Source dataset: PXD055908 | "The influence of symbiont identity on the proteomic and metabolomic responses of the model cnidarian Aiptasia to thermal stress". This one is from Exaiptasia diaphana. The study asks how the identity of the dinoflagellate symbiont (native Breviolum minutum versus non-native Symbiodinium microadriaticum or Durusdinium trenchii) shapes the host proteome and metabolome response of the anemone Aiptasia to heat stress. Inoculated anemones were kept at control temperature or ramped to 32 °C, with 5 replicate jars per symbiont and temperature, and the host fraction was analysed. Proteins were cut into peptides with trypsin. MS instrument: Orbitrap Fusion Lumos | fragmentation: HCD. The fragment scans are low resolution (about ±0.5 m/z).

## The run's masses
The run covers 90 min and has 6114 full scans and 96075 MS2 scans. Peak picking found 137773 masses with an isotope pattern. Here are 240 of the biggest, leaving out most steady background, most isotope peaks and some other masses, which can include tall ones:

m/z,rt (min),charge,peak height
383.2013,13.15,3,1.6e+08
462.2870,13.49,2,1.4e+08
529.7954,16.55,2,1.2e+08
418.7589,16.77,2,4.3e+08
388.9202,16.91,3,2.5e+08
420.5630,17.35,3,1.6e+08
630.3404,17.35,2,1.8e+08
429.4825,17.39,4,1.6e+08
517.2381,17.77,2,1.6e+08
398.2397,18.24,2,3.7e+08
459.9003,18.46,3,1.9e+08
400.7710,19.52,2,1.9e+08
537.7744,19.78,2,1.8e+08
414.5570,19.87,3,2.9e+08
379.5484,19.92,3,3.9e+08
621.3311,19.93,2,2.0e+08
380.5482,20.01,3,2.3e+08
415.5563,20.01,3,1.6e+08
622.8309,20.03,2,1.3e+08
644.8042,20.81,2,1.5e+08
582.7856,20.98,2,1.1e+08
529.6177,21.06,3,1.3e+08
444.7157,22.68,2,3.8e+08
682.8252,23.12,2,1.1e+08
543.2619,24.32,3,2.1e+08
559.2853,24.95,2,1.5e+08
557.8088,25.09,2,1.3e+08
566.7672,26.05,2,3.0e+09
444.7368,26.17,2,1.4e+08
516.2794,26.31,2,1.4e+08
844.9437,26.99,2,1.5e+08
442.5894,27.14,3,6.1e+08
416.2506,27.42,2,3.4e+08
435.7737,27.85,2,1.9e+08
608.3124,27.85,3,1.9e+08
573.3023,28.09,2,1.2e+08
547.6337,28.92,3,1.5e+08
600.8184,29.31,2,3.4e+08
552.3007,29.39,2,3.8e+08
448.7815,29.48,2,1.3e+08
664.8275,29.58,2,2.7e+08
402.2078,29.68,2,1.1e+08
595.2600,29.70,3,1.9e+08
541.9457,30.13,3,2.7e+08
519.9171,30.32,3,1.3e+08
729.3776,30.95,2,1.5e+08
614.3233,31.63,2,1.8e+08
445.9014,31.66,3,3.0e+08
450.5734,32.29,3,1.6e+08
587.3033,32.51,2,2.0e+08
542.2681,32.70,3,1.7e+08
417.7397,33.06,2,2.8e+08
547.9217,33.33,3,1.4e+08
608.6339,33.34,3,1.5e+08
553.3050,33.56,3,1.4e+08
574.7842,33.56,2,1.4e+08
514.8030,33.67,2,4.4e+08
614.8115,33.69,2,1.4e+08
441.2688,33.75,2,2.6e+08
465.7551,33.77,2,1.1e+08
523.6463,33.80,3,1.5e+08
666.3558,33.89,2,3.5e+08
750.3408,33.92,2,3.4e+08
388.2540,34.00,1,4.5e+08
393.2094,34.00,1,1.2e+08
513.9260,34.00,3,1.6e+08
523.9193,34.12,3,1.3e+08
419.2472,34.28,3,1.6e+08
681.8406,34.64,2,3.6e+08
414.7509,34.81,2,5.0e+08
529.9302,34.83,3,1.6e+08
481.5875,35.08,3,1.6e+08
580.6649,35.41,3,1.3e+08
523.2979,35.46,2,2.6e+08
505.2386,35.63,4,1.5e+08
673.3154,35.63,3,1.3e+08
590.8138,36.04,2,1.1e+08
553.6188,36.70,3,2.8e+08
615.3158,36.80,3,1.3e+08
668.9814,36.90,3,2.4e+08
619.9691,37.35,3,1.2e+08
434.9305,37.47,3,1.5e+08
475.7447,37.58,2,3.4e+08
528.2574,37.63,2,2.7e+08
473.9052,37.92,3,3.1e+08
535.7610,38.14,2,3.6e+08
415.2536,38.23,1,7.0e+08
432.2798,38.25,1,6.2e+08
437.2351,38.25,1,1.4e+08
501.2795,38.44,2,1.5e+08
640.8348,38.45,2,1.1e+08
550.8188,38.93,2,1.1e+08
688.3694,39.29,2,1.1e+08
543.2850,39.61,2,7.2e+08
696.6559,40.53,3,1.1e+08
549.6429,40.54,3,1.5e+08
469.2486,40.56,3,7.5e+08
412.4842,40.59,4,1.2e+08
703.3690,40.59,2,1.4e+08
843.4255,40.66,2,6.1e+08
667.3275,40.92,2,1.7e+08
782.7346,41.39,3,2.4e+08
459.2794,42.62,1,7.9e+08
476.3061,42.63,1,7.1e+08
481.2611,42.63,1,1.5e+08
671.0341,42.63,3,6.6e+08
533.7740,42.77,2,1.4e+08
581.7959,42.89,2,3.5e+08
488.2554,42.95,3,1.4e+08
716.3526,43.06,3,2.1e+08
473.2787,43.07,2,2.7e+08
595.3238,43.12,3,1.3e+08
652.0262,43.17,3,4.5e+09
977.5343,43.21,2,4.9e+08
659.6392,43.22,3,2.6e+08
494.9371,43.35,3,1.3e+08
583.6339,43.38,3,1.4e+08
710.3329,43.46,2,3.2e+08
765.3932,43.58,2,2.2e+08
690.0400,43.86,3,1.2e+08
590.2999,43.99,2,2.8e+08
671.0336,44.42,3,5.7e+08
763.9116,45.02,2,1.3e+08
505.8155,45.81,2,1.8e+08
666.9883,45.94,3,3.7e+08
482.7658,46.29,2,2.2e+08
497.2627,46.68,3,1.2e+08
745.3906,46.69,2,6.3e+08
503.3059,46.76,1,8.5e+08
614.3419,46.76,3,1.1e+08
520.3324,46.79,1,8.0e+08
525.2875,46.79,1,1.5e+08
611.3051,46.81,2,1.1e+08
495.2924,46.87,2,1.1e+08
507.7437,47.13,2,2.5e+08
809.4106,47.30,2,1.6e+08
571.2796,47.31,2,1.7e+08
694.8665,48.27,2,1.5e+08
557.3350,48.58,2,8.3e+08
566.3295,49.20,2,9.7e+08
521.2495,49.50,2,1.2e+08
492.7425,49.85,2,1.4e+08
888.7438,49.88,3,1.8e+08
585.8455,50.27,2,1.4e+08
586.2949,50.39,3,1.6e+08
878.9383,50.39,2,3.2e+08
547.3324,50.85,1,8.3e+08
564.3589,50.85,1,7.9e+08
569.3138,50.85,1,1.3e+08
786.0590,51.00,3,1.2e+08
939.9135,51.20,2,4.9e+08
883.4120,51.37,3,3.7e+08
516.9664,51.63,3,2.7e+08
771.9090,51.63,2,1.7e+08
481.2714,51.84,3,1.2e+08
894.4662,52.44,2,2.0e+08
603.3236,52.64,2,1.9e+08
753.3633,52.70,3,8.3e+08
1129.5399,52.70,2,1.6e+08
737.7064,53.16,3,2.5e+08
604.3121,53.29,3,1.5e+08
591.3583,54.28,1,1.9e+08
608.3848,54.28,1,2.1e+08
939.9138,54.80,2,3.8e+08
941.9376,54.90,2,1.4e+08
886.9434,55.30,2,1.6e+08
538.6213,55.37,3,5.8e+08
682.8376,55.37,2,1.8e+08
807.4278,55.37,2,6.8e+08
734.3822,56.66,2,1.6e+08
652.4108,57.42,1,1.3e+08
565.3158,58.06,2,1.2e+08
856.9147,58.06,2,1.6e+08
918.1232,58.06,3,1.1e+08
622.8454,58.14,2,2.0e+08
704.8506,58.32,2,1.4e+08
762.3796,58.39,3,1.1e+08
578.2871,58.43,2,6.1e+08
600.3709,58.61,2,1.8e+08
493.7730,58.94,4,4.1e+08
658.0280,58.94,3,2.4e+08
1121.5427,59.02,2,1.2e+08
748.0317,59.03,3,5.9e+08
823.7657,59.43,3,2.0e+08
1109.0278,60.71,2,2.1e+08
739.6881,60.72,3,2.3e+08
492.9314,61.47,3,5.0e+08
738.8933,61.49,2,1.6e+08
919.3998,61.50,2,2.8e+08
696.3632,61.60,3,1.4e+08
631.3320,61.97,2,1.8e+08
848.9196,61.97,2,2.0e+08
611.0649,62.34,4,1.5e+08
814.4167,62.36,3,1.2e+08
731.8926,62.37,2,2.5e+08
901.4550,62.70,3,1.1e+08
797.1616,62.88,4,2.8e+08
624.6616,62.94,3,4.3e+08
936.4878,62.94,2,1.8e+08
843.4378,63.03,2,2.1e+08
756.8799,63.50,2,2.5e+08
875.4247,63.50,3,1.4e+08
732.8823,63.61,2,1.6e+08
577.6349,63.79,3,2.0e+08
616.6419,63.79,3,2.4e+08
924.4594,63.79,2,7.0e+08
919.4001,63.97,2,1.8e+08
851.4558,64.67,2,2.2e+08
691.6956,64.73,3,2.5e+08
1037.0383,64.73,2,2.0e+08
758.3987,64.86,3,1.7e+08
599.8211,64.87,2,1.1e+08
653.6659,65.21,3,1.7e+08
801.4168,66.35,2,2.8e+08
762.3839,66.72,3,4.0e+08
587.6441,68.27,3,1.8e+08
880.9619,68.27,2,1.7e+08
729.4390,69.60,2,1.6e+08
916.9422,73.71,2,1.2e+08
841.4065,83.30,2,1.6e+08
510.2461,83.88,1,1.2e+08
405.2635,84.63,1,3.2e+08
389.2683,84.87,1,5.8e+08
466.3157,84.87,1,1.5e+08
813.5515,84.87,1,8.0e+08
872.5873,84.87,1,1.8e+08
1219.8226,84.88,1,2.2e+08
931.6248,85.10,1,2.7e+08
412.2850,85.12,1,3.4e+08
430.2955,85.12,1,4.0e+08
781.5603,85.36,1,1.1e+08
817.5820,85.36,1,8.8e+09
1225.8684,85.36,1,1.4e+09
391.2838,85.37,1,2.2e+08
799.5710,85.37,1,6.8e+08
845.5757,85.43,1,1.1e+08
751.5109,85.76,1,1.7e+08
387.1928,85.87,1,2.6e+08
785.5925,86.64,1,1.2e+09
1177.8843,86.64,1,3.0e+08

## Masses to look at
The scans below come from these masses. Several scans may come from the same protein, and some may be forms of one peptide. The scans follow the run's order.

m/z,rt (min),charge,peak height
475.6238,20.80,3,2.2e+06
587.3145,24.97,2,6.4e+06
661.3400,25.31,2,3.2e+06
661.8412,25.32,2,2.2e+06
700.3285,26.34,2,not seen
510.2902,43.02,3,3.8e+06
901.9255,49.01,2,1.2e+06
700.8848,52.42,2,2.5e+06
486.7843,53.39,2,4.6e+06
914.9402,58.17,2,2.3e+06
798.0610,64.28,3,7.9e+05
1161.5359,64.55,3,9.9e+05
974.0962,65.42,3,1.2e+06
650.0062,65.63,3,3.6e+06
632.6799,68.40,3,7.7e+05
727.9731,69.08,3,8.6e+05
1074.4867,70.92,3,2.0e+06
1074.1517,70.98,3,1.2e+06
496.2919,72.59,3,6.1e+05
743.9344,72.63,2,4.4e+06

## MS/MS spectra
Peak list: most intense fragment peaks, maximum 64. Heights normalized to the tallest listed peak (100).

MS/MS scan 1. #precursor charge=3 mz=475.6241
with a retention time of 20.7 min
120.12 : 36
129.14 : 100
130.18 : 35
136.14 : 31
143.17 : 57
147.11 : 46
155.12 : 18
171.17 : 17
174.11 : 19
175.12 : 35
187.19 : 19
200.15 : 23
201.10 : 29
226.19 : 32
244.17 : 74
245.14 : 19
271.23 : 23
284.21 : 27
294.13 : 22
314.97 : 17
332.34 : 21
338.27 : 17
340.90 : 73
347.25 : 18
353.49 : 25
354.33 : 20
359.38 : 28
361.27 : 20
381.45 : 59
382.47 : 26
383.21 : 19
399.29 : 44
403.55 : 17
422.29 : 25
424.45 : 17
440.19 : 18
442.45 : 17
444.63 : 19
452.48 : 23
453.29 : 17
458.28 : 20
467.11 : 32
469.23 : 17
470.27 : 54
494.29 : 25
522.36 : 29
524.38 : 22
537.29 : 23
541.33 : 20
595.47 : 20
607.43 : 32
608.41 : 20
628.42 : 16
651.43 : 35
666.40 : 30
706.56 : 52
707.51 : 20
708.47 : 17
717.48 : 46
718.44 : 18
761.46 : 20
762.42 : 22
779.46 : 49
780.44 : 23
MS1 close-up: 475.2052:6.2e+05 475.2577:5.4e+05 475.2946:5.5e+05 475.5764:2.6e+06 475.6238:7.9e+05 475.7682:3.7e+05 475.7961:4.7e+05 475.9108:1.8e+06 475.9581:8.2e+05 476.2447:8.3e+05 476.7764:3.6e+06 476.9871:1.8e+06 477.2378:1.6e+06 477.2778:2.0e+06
Fragment ions:
147.11  y1
347.25  y3
717.48  y7
359.38  y7 2+
271.23  b2
136.14  b2 2+
399.29  b3
200.15  b3 2+
595.47  b5
403.55  b7 2+
129.14  y1-H2O
718.44  y7 13C
Suggested sequence: NRKPVIPSSVSIK (confidence 0.75)

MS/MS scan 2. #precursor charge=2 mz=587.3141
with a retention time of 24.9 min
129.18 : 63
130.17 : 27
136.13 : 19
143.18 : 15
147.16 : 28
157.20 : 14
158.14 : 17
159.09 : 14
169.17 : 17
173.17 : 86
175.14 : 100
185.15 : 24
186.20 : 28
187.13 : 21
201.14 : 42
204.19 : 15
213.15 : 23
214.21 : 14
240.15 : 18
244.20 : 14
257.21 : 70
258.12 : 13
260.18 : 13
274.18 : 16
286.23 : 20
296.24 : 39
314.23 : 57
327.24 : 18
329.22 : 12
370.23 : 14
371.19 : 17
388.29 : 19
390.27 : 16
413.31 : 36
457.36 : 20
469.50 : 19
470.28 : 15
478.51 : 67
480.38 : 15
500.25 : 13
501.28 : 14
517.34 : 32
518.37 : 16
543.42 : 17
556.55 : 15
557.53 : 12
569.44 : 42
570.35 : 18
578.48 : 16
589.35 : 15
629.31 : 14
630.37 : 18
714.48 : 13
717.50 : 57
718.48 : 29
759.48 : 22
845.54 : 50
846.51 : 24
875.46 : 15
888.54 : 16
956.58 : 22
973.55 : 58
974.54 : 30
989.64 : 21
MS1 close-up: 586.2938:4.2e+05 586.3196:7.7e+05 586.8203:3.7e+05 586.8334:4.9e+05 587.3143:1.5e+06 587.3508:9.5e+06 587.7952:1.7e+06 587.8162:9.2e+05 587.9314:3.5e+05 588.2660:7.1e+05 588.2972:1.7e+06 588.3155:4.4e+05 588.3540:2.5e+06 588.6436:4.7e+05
Fragment ions:
175.14  y1
274.18  y2
388.29  y3
517.34  y4
630.37  y5
717.50  y6
845.54  y7
973.55  y8
201.14  b2
329.22  b3
457.36  b4
157.20  y1-H2O
158.14  y1-NH3
257.21  y2-NH3
370.23  y3-H2O
500.25  y4-NH3
173.17  a2
578.48  p-H2O 2+
718.48  y6 13C
846.51  y7 13C
974.54  y8 13C
Suggested sequence: TVQQSLENVR (confidence 0.99)

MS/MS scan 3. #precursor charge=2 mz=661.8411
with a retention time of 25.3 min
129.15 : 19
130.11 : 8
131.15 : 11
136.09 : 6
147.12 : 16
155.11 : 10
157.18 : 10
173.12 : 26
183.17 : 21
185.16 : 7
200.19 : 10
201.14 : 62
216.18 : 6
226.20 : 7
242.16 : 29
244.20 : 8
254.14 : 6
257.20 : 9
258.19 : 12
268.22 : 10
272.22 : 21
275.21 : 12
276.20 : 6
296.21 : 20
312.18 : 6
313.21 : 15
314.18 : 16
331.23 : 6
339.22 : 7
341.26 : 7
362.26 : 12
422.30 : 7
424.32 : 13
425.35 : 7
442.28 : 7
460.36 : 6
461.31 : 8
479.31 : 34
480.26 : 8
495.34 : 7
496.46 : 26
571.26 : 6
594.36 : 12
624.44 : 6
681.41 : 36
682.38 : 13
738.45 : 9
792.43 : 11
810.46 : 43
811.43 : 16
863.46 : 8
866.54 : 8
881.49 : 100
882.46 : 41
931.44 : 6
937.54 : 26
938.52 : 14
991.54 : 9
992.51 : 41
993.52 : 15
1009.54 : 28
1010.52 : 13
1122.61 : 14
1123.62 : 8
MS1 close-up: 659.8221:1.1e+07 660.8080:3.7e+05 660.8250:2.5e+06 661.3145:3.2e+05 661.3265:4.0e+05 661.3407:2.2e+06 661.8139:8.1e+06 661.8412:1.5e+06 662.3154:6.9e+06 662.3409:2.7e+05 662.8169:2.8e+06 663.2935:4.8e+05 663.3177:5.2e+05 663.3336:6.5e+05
Fragment ions:
147.12  y1
362.26  y3
461.31  y4
624.44  y5
738.45  y6
866.54  y7
937.54  y8
201.14  b2
272.22  b3
129.15  y1-H2O
460.36  y8-H2O 2+
183.17  b2-H2O
254.14  b3-H2O
681.41  b7-NH3
173.12  a2
136.09  immonium Y
682.38  b7-NH3 13C
938.52  y8 13C
Suggested sequence: EAAIAQNYVTNK via the M+1 peak (confidence 0.99)

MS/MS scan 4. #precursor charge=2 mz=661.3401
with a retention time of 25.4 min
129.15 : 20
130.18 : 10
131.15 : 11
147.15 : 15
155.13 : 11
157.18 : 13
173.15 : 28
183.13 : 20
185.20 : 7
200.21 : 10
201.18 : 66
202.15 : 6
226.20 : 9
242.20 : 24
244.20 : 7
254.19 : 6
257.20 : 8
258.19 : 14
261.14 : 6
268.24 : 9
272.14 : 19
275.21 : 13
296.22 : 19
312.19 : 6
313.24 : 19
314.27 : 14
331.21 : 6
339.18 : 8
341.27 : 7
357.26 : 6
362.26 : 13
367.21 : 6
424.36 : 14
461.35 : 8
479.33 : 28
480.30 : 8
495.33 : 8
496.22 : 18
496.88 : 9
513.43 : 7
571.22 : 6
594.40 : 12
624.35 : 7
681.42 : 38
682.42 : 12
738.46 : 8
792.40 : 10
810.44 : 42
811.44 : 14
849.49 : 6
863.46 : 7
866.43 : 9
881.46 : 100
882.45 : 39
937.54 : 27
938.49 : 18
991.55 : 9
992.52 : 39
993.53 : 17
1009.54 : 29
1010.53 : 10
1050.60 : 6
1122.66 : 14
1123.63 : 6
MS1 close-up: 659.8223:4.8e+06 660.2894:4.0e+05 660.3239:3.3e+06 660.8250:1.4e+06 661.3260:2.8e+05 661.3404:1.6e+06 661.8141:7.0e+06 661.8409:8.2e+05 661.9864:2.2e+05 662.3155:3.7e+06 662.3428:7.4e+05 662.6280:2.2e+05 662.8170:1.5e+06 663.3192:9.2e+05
Fragment ions:
147.15  y1
261.14  y2
362.26  y3
461.35  y4
624.35  y5
738.46  y6
866.43  y7
937.54  y8
1050.60  y9
201.18  b2
272.14  b3
129.15  y1-H2O
849.49  y7-NH3
183.13  b2-H2O
254.19  b3-H2O
367.21  b4-H2O
681.42  b7-NH3
173.15  a2
357.26  a4
682.42  b7-NH3 13C
938.49  y8 13C
Suggested sequence: EAAIAQNYVTNK (confidence 0.99)

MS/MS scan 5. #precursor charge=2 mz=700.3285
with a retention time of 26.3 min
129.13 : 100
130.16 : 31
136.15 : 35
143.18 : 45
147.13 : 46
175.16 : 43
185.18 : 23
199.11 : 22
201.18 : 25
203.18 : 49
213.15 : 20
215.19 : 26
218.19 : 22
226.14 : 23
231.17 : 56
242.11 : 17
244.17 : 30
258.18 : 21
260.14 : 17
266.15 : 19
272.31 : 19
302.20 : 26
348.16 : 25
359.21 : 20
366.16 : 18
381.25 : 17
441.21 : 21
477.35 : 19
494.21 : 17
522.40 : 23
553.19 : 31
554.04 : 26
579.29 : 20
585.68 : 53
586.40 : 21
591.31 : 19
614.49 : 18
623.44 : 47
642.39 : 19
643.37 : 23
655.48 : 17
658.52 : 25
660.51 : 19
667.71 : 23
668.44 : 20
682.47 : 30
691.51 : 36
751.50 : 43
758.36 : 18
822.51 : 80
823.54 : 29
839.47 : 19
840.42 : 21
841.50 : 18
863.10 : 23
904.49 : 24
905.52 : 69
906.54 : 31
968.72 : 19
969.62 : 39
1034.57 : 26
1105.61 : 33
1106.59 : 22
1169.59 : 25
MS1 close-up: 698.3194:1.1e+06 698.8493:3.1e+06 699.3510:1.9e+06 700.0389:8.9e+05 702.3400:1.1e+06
Fragment ions:
175.16  y1
359.21  y3
522.40  y4
623.44  y5
751.50  y6
822.51  y7
969.62  y8
1169.59  y10
585.68  y10 2+
231.17  b2
302.20  b3
213.15  b2-H2O
203.18  a2
691.51  p-H2O 2+
136.15  immonium Y
823.54  y7 13C
Suggested sequence: TEAEM[Oxidation]AQTYALR (confidence 0.99)

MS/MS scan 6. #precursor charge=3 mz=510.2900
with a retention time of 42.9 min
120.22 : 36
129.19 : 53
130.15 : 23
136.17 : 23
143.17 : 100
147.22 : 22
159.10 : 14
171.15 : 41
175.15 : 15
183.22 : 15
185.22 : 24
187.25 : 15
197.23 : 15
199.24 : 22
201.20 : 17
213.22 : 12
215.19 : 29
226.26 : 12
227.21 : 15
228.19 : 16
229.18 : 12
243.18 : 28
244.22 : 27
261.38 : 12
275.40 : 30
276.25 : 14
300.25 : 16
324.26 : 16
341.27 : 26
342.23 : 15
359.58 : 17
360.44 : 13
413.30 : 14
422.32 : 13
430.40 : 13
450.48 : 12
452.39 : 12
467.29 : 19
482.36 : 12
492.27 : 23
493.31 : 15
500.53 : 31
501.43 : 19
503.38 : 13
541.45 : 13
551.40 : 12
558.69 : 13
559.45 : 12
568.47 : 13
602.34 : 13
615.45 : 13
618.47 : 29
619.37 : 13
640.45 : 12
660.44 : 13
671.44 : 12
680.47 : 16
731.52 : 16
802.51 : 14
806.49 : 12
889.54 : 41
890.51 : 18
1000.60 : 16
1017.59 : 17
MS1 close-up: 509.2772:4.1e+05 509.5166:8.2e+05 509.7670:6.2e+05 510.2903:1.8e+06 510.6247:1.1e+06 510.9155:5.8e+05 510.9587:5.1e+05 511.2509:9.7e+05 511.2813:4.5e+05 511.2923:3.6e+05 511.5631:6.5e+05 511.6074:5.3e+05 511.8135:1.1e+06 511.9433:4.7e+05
Fragment ions:
147.22  y1
275.40  y2
503.38  y4
618.47  y5
731.52  y6
802.51  y7
889.54  y8
1017.59  y9
615.45  y11 2+
171.15  b2
300.25  b3
413.30  b4
640.45  b6
129.19  y1-H2O
1000.60  y9-NH3
500.53  y9-H2O 2+
143.17  a2
619.37  y5 13C
890.51  y8 13C
Suggested sequence: AVELVQSAIDLDKK (confidence 0.99)

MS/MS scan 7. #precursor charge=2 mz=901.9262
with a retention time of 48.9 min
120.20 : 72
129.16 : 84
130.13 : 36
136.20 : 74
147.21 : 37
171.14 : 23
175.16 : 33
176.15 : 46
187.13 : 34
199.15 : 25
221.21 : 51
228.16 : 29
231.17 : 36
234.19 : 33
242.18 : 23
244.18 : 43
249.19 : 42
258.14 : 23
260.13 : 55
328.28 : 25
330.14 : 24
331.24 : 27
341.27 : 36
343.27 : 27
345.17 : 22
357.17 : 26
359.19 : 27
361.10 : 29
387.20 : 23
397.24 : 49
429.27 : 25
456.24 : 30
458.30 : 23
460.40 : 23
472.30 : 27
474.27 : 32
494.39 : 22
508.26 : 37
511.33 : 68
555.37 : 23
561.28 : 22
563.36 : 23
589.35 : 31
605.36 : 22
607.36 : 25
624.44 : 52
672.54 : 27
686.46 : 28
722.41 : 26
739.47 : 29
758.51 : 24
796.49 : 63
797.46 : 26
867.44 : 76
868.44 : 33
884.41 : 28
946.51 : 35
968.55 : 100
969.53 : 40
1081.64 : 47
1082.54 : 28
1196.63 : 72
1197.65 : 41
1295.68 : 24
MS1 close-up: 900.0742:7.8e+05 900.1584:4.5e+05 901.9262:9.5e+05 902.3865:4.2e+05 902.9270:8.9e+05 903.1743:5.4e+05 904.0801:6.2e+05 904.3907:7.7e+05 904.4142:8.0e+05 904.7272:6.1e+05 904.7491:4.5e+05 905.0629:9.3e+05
Fragment ions:
147.21  y1
234.19  y2
397.24  y3
511.33  y4
624.44  y5
739.47  y6
796.49  y7
867.44  y8
968.55  y9
1081.64  y10
1196.63  y11
1295.68  y12
249.19  b2
508.26  b5
607.36  b6
722.41  b7
129.16  y1-H2O
494.39  y4-NH3
231.17  b2-H2O
589.35  b6-H2O
221.21  a2
136.20  immonium Y
797.46  y7 13C
868.44  y8 13C
969.53  y9 13C
1082.54  y10 13C
1197.65  y11 13C
Suggested sequence: FTSGDVDLTAGDINYSK (confidence 0.99)

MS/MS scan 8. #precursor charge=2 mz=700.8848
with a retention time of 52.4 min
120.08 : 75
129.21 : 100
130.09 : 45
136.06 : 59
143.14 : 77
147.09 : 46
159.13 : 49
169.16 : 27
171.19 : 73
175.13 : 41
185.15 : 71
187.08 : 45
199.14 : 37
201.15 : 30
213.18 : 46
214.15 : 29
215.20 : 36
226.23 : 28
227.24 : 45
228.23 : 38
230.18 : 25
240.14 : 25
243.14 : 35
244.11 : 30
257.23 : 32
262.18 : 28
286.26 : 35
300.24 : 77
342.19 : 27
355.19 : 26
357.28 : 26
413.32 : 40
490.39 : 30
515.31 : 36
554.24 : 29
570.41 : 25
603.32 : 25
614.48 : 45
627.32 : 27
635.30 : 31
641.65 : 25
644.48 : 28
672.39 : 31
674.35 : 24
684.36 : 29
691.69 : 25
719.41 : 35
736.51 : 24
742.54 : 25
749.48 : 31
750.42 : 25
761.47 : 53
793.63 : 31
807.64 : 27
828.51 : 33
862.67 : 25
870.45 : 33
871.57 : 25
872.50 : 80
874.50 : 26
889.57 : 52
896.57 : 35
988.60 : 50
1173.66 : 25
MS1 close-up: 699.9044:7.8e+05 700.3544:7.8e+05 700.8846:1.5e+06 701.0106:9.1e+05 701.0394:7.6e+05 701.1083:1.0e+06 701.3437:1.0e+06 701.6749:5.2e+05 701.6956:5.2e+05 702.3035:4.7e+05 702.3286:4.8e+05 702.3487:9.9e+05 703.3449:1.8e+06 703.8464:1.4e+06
Against scan 6, this peptide measures about 128.09 Da lighter. Shared peaks include that scan's b2, b3, b4 and y1. Moved by the same mass: that scan's y5 to 490.39 (y4 here), y6 to 603.32 (y5 here), y7 to 674.35 (y6 here), y8 to 761.47 (y7 here), y9 to 889.57 (y8 here).
Fragment ions:
147.09  y1
262.18  y2
490.39  y4
603.32  y5
674.35  y6
761.47  y7
889.57  y8
988.60  y9
171.19  b2
300.24  b3
413.32  b4
129.21  y1-H2O
357.28  y3-H2O
143.14  a2
Suggested sequence: AVELVQSAIDLDK (confidence 0.99)

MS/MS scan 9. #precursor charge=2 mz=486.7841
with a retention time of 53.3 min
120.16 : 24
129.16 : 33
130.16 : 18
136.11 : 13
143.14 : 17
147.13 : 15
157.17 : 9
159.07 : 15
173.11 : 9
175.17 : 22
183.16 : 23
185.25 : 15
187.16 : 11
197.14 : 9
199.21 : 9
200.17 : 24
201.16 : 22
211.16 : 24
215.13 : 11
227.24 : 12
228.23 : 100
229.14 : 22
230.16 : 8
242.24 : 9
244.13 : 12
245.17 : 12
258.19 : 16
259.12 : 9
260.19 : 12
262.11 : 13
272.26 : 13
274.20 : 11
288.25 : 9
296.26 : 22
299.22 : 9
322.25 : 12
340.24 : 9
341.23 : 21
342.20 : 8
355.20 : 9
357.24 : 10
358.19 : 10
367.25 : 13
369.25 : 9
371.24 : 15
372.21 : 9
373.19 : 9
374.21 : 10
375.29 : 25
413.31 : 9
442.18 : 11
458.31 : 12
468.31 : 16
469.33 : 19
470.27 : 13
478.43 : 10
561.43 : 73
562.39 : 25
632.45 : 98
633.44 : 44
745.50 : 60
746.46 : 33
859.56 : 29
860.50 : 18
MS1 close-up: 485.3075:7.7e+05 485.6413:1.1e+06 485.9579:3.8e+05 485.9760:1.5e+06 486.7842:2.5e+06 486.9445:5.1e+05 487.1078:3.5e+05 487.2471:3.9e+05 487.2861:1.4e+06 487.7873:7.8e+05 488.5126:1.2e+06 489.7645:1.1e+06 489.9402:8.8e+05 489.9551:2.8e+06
Fragment ions:
175.17  y1
262.11  y2
375.29  y3
561.43  y4
632.45  y5
745.50  y6
859.56  y7
228.23  b2
341.23  b3
157.17  y1-H2O
211.16  b2-NH3
200.17  a2
159.07  immonium W
562.39  y4 13C
633.44  y5 13C
746.46  y6 13C
860.50  y7 13C
Suggested sequence: LNIAWLSR (confidence 0.99)

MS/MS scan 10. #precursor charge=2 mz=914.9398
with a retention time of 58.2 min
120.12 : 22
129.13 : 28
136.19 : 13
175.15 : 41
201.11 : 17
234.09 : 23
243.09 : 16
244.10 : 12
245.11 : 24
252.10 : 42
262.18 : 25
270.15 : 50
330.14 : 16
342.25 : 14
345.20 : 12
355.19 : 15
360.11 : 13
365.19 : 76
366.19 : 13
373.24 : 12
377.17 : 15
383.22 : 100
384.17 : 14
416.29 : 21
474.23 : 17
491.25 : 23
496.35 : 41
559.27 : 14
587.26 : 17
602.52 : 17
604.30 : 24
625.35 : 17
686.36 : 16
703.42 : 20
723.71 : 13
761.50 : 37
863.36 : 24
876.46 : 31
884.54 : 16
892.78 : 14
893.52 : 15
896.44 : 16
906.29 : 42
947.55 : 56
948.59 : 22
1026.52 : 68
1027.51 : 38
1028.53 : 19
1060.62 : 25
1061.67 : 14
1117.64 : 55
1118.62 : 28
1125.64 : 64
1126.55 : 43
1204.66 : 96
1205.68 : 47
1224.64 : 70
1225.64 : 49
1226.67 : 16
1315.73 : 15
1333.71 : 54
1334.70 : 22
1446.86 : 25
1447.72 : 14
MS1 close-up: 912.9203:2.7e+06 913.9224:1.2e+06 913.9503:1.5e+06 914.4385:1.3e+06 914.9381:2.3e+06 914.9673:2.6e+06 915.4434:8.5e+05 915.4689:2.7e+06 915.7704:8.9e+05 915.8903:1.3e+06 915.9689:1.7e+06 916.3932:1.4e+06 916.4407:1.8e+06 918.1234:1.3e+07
Fragment ions:
175.15  y1
345.20  y3
602.52  y5
863.36  y7
1026.52  y8
1125.64  y9
1224.64  y10
262.18  b2
377.17  b3
491.25  b4
604.30  b5
245.11  b2-NH3
360.11  b3-NH3
587.26  b5-NH3
947.55  b8-H2O
234.09  a2
474.23  b4-NH3 or y4
686.36  b6-NH3 or y6-NH3
703.42  b6 or y6
906.29  p-NH3 2+
120.12  immonium F
136.19  immonium Y
948.59  b8-H2O 13C
1027.51  y8 13C
1126.55  y9 13C
1225.64  y10 13C
Suggested sequence: NFDNIVVYC[Carbamidomethyl]TQEIGR via the M+1 peak (confidence 0.99)

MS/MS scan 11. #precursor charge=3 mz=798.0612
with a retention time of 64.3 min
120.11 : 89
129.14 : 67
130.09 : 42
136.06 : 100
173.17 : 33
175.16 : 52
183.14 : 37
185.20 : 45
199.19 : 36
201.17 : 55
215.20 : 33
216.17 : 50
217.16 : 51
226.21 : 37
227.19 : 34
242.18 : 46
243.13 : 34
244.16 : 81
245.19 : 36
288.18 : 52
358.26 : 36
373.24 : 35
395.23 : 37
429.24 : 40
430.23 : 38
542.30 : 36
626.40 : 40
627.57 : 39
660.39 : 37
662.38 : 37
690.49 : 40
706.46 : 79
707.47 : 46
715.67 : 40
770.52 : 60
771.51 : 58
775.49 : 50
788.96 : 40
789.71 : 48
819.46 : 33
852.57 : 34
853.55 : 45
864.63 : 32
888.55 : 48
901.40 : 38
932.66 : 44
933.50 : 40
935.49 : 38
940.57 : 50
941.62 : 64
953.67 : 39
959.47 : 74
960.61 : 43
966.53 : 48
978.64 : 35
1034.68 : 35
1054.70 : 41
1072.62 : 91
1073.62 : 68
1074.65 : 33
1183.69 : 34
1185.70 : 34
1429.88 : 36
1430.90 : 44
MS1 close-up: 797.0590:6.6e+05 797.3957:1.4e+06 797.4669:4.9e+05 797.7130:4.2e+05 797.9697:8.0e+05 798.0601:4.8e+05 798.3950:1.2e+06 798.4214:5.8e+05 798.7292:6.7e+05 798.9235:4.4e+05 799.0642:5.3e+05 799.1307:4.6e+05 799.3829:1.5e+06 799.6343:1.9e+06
Fragment ions:
175.16  y1
660.39  y5
775.49  y6
888.55  y7
959.47  y8
1072.62  y9
1185.70  y10
1429.88  y12
715.67  y12 2+
788.96  y13 2+
932.66  y16 2+
244.16  b2
373.24  b3
216.17  a2
120.11  immonium F
960.61  y8 13C
1073.62  y9 13C
Suggested sequence: NEEGVTADM[Oxidation]PFILALDDIKER (confidence 0.99)

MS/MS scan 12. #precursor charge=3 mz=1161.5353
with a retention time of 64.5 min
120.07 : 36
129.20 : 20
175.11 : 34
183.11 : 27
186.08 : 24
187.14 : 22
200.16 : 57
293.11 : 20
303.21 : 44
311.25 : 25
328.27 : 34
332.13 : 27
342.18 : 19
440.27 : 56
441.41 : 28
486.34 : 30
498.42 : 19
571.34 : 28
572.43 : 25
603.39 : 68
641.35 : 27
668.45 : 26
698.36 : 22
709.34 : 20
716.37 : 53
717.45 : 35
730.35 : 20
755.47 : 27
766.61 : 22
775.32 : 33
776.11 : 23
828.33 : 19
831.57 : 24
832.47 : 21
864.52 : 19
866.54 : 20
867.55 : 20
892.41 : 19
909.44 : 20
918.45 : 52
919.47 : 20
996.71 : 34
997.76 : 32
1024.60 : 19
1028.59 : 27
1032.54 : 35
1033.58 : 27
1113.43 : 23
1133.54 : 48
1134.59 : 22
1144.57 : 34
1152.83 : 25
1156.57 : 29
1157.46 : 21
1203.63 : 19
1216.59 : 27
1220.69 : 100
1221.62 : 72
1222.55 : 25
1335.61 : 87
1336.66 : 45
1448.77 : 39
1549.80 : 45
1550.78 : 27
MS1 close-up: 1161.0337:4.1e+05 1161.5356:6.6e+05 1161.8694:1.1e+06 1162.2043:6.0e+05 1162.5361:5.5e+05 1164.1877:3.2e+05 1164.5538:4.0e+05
Fragment ions:
175.11  y1
303.21  y2
440.27  y3
603.39  y4
716.37  y5
831.57  y6
918.45  y7
1032.54  y8
1133.54  y9
1220.69  y10
1335.61  y11
668.45  y11 2+
1448.77  y12
1549.80  y13
775.32  y13 2+
1113.43  y19 2+
1156.57  y20 2+
200.16  b2
328.27  b3
486.34  b5
828.33  b8
1203.63  y10-NH3
183.11  b2-NH3
311.25  b3-NH3
1024.60  b10-H2O
866.54  b16-H2O 2+
571.34  a6
120.07  immonium F
919.47  y7 13C
1033.58  y8 13C
1134.59  y9 13C
1221.62  y10 13C
1336.66  y11 13C
1550.78  y13 13C
Suggested sequence: AQQGTLDNDVESDFQTAITLDSTNSDIYHQR (confidence 0.99)

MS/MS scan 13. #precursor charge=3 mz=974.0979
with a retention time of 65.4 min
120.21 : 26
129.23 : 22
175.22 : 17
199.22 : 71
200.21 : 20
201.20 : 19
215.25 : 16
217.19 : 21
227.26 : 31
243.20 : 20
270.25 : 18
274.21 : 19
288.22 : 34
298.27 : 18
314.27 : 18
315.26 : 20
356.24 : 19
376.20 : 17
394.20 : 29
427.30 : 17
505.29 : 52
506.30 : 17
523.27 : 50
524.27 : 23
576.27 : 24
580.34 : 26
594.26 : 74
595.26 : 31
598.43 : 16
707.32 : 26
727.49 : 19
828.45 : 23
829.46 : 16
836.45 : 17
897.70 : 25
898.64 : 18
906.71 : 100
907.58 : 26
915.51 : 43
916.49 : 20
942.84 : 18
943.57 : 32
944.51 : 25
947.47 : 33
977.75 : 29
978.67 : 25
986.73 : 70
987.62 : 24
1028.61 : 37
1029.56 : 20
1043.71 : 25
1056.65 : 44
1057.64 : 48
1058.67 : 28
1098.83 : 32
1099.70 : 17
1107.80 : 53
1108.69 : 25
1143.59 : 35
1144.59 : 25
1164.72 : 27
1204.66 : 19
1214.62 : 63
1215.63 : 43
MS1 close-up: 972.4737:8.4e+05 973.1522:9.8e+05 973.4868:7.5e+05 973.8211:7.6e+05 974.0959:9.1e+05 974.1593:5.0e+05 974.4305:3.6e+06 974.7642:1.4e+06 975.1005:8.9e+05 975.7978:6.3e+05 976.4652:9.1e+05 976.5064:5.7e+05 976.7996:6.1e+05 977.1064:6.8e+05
Fragment ions:
175.22  y1
580.34  y4
727.49  y5
828.45  y6
915.51  y7
1028.61  y8
1143.59  y9
1214.62  y10
906.71  y15 2+
986.73  y16 2+
1107.80  y18 2+
394.20  b3
523.27  b4
594.26  b5
707.32  b6
836.45  b7
376.20  b3-H2O
576.27  b5-H2O
120.21  immonium F
524.27  b4 13C
595.26  b5 13C
916.49  y7 13C
1029.56  y8 13C
1144.59  y9 13C
1215.63  y10 13C
Suggested sequence: C[Pyro-carbamidomethyl]YSEAIELC[Carbamidomethyl]PEENKADLSTFYQNR (confidence 0.70)

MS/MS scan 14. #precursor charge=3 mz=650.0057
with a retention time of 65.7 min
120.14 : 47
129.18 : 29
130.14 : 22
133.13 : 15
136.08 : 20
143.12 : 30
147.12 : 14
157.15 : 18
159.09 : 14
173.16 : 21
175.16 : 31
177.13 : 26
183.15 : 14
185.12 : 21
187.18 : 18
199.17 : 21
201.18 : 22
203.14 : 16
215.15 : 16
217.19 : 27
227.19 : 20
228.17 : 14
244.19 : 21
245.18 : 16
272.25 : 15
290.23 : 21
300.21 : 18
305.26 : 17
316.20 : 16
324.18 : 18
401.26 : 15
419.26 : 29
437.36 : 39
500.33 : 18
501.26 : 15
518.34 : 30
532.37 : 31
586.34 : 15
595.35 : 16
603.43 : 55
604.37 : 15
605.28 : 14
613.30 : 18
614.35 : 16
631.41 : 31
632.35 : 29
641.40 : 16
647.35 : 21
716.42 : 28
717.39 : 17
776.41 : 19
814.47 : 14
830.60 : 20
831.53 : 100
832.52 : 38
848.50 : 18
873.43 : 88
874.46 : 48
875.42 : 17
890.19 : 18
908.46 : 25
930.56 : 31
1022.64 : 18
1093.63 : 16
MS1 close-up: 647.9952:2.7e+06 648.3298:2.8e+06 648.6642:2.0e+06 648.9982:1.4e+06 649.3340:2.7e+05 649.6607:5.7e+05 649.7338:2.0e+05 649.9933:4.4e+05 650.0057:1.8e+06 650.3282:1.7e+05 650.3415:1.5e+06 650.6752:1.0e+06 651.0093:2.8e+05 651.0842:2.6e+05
Fragment ions:
147.12  y1
305.26  y3
532.37  y5
603.43  y6
831.53  y8
930.56  y9
873.43  y16 2+
203.14  b2
290.23  b3
518.34  b5
631.41  b6
129.18  y1-H2O
814.47  y8-NH3
185.12  b2-H2O
500.33  b5-H2O
175.16  a2
401.26  b4-H2O or y4-H2O
419.26  y4 or b4
604.37  y6 13C
832.52  y8 13C
Suggested sequence: TTSEVILNC[Carbamidomethyl]VDIAINSAK (confidence 0.99)

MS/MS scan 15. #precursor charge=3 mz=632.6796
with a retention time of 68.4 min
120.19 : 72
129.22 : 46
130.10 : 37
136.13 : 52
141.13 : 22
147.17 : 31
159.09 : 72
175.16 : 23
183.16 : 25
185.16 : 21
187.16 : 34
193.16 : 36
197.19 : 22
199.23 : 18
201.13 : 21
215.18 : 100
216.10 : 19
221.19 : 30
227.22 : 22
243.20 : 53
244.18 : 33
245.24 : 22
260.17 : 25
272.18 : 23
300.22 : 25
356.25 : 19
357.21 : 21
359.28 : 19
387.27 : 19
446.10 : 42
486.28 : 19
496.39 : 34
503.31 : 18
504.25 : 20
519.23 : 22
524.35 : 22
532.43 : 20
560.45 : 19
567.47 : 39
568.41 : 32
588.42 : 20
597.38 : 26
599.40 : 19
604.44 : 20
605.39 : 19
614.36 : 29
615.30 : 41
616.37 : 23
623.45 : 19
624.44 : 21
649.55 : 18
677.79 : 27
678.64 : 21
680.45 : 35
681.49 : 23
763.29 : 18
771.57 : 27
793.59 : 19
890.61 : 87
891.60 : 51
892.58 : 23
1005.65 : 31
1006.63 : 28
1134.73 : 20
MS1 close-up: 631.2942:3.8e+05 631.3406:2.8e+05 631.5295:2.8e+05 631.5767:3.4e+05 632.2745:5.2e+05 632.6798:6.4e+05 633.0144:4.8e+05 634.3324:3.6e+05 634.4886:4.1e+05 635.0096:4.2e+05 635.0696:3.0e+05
Fragment ions:
147.17  y1
260.17  y2
359.28  y3
496.39  y4
567.47  y5
680.45  y6
793.59  y7
890.61  y8
446.10  y8 2+
1005.65  y9
503.31  y9 2+
1134.73  y10
649.55  y11 2+
677.79  y12 2+
243.20  b2
356.25  b3
599.40  b5
129.22  y1-H2O
524.35  b4-H2O
215.18  a2
136.13  immonium Y
159.09  immonium W
891.60  y8 13C
Suggested sequence: EILWGYEDPLLAHVLK (confidence 0.99)

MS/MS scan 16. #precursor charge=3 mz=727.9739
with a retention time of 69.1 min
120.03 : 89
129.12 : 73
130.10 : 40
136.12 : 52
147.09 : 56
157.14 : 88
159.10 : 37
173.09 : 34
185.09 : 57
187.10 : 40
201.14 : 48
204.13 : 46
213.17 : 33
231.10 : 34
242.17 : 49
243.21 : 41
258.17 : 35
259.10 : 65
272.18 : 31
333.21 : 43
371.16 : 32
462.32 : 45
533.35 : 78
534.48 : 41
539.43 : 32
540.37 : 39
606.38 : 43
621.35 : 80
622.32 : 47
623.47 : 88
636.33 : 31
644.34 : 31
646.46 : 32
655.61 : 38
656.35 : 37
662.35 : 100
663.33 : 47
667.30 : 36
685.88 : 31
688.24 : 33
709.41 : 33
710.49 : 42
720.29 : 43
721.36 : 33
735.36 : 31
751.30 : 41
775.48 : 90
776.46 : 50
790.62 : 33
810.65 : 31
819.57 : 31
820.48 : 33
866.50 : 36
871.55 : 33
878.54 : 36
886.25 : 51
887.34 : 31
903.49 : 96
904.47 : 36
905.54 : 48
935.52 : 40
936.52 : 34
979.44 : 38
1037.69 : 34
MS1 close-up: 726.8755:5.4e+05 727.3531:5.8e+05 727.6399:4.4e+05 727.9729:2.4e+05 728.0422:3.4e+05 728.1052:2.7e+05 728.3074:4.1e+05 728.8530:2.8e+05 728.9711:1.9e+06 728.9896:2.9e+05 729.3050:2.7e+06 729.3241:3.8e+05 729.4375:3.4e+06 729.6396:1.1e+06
Fragment ions: none made
Suggested sequence: unknown

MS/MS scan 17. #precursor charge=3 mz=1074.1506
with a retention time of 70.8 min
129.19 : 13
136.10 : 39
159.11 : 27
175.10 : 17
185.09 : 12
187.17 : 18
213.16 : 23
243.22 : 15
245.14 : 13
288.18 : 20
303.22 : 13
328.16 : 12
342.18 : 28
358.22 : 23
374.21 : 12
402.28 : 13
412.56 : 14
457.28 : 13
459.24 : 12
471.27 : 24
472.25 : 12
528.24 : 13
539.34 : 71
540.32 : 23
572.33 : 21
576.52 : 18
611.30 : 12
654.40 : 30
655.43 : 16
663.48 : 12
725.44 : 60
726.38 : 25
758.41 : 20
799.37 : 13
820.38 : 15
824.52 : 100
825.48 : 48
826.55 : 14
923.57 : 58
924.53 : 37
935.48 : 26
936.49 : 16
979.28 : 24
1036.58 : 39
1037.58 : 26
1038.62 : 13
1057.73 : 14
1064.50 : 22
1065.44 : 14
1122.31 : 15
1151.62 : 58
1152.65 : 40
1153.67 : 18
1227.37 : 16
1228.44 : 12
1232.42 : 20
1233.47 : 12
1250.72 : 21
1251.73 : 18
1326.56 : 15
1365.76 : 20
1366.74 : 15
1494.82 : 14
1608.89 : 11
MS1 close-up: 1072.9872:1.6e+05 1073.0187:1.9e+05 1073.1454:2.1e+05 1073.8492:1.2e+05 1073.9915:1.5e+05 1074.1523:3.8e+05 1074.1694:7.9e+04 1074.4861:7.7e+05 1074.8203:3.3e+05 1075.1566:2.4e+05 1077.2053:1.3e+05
Fragment ions:
175.10  y1
303.22  y2
402.28  y3
539.34  y4
654.40  y5
725.44  y6
824.52  y7
923.57  y8
1036.58  y9
1151.62  y10
576.52  y10 2+
1250.72  y11
1365.76  y12
1494.82  y13
935.48  y16 2+
1057.73  y18 2+
1122.31  y19 2+
1232.42  y21 2+
159.11  b2
288.18  b3
758.41  b7
611.30  b6-H2O
136.10  immonium Y
540.32  y4 13C
655.43  y5 13C
726.38  y6 13C
825.48  y7 13C
924.53  y8 13C
1037.58  y9 13C
1152.65  y10 13C
1251.73  y11 13C
1366.74  y12 13C
Suggested sequence: TGEPDEEGYEDEYVLEDVDLVVADHVQR (confidence 0.99)

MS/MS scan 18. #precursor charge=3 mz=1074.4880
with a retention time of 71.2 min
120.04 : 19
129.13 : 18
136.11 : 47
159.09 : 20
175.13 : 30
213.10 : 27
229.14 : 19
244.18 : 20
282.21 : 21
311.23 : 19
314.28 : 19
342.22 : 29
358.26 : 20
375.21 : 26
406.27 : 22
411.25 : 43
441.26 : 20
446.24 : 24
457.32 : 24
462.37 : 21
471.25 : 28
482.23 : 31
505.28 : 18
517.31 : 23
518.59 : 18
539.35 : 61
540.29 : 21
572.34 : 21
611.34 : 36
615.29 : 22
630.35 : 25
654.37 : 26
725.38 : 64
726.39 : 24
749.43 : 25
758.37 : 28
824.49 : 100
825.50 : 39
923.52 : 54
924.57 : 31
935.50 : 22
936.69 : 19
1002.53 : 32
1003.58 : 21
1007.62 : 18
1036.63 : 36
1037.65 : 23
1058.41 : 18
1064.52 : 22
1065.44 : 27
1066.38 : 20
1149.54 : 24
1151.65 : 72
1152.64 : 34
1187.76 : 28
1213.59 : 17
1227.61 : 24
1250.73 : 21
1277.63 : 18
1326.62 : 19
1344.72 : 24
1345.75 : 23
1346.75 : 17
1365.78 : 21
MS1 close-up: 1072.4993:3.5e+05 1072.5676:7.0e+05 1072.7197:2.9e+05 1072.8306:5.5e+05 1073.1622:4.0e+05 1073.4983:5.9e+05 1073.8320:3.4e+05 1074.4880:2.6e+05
Fragment ions:
175.13  y1
539.35  y4
654.37  y5
725.38  y6
824.49  y7
923.52  y8
462.37  y8 2+
1036.63  y9
1151.65  y10
1250.73  y11
1365.78  y12
935.50  y16 2+
159.09  b2
758.37  b7
1149.54  b20 2+
482.23  b5-H2O
611.34  b6-H2O
136.11  immonium Y
540.29  y4 13C
726.39  y6 13C
825.50  y7 13C
924.57  y8 13C
1037.65  y9 13C
1152.64  y10 13C
Suggested sequence: TGEPDEEGYEDEYVLEDVDLVVADHVQR via the M+1 peak (confidence 0.90)

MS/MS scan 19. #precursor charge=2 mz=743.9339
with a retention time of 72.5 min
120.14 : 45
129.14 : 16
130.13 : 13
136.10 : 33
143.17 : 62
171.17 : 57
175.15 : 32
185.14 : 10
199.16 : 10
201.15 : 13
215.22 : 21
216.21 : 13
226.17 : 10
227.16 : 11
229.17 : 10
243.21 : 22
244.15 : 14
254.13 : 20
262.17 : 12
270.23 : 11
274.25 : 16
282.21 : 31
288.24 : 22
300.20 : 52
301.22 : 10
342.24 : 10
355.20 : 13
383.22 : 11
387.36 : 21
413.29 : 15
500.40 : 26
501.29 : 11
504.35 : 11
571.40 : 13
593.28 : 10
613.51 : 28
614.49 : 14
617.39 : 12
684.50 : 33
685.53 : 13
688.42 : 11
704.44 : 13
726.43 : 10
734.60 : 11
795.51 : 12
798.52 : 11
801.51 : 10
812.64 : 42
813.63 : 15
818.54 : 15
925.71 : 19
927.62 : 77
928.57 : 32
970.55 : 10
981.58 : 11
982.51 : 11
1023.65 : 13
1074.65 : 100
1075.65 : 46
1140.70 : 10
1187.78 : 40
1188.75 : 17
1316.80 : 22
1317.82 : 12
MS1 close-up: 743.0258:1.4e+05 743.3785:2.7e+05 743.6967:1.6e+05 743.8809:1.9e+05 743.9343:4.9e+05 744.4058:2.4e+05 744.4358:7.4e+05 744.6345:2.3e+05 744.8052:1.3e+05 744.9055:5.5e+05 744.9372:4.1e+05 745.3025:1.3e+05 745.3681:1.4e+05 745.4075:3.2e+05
Fragment ions:
175.15  y1
274.25  y2
387.36  y3
500.40  y4
613.51  y5
684.50  y6
812.64  y7
927.62  y8
1074.65  y9
1187.78  y10
1316.80  y11
171.17  b2
300.20  b3
413.29  b4
282.21  b3-H2O
970.55  b9-NH3
143.17  a2
120.14  immonium F
501.29  y4 13C
614.49  y5 13C
685.53  y6 13C
813.63  y7 13C
928.57  y8 13C
1075.65  y9 13C
1188.75  y10 13C
1317.82  y11 13C
Suggested sequence: AVELFDQALLLVR (confidence 0.99)

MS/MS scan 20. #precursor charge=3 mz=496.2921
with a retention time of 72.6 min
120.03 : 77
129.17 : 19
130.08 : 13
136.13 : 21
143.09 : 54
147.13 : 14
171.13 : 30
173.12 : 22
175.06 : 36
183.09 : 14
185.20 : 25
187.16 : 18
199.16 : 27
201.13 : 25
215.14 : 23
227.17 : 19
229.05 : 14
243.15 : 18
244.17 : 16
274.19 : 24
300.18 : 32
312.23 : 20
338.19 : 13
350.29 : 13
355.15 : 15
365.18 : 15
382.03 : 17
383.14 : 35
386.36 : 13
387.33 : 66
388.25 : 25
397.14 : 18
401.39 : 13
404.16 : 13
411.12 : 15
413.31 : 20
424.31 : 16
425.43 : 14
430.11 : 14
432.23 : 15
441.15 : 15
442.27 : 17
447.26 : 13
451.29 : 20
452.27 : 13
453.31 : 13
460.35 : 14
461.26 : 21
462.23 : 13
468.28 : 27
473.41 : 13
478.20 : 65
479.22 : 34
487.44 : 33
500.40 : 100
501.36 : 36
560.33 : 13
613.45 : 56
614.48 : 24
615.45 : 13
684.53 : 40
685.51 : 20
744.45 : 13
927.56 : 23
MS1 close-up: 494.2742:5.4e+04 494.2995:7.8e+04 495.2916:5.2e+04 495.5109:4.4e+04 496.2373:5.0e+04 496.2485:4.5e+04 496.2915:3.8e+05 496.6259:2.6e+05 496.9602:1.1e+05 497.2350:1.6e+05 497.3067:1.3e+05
The same neutral mass as scan 19, at another charge and at about the same time. Recurring here: scan 19's b4, y1, y2, y3, y4, y5, y6 and y8.
Fragment ions:
175.06  y1
274.19  y2
387.33  y3
500.40  y4
613.45  y5
684.53  y6
927.56  y8
171.13  b2
300.18  b3
413.31  b4
560.33  b5
338.19  b6 2+
143.09  a2
120.03  immonium F
501.36  y4 13C
614.48  y5 13C
685.51  y6 13C
Suggested sequence: AVELFDQALLLVR (confidence 0.99)

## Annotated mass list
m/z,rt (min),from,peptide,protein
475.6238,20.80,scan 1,NRKPVIPSSVSIK (uncertain),"Mitochondrial import receptor subunit TOM70 (A0A913XK74), if the peptide is right"
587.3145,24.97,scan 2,TVQQSLENVR,Aminopeptidase (A0A913YH94)
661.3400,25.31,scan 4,EAAIAQNYVTNK,Mitochondrial import receptor subunit TOM70 (A0A913XK74)
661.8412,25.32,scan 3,EAAIAQNYVTNK via the M+1 peak,Mitochondrial import receptor subunit TOM70 (A0A913XK74)
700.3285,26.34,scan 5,TEAEM[Oxidation]AQTYALR,Mitochondrial import receptor subunit TOM70 (A0A913XK74)
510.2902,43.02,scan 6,AVELVQSAIDLDKK,Mitochondrial import receptor subunit TOM70 (A0A913XK74)
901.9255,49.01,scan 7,FTSGDVDLTAGDINYSK,Aminopeptidase (A0A913YH94)
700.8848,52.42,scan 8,AVELVQSAIDLDK,Mitochondrial import receptor subunit TOM70 (A0A913XK74)
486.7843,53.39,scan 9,LNIAWLSR,Aminopeptidase (A0A913YH94)
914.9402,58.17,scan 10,NFDNIVVYC[Carbamidomethyl]TQEIGR via the M+1 peak,Mitochondrial import receptor subunit TOM70 (A0A913XK74)
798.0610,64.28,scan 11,NEEGVTADM[Oxidation]PFILALDDIKER,Mitochondrial import receptor subunit TOM70 (A0A913XK74)
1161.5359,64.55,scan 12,AQQGTLDNDVESDFQTAITLDSTNSDIYHQR,Mitochondrial import receptor subunit TOM70 (A0A913XK74)
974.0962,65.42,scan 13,C[Pyro-carbamidomethyl]YSEAIELC[Carbamidomethyl]PEENKADLSTFYQNR (uncertain),"Mitochondrial import receptor subunit TOM70 (A0A913XK74), if the peptide is right"
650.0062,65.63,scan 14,TTSEVILNC[Carbamidomethyl]VDIAINSAK,Aminopeptidase (A0A913YH94)
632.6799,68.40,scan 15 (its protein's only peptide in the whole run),EILWGYEDPLLAHVLK,Scavenger receptor class B member 1 (A0A913XJB9) (rests on one peptide)
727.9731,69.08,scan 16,unassigned,-
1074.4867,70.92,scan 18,TGEPDEEGYEDEYVLEDVDLVVADHVQR via the M+1 peak,Coatomer subunit gamma (A0A913YNE0)
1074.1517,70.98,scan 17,TGEPDEEGYEDEYVLEDVDLVVADHVQR,Coatomer subunit gamma (A0A913YNE0)
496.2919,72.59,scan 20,AVELFDQALLLVR,Mitochondrial import receptor subunit TOM70 (A0A913XK74)
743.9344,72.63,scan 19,AVELFDQALLLVR,Mitochondrial import receptor subunit TOM70 (A0A913XK74)

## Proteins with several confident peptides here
- Scans 2, 7, 9 and 14: 4 peptides of Aminopeptidase (A0A913YH94). These scans cover residues 98-132 and 441-458 of its 1202 residues.
- Scans 3, 4, 5, 6, 8, 10, 11, 12, 19 and 20: 8 peptides of Mitochondrial import receptor subunit TOM70 (A0A913XK74). These scans cover residues 240-275, 334-364, 487-500 and 521-557 of its 567 residues. Scans 1 and 13 may belong here too.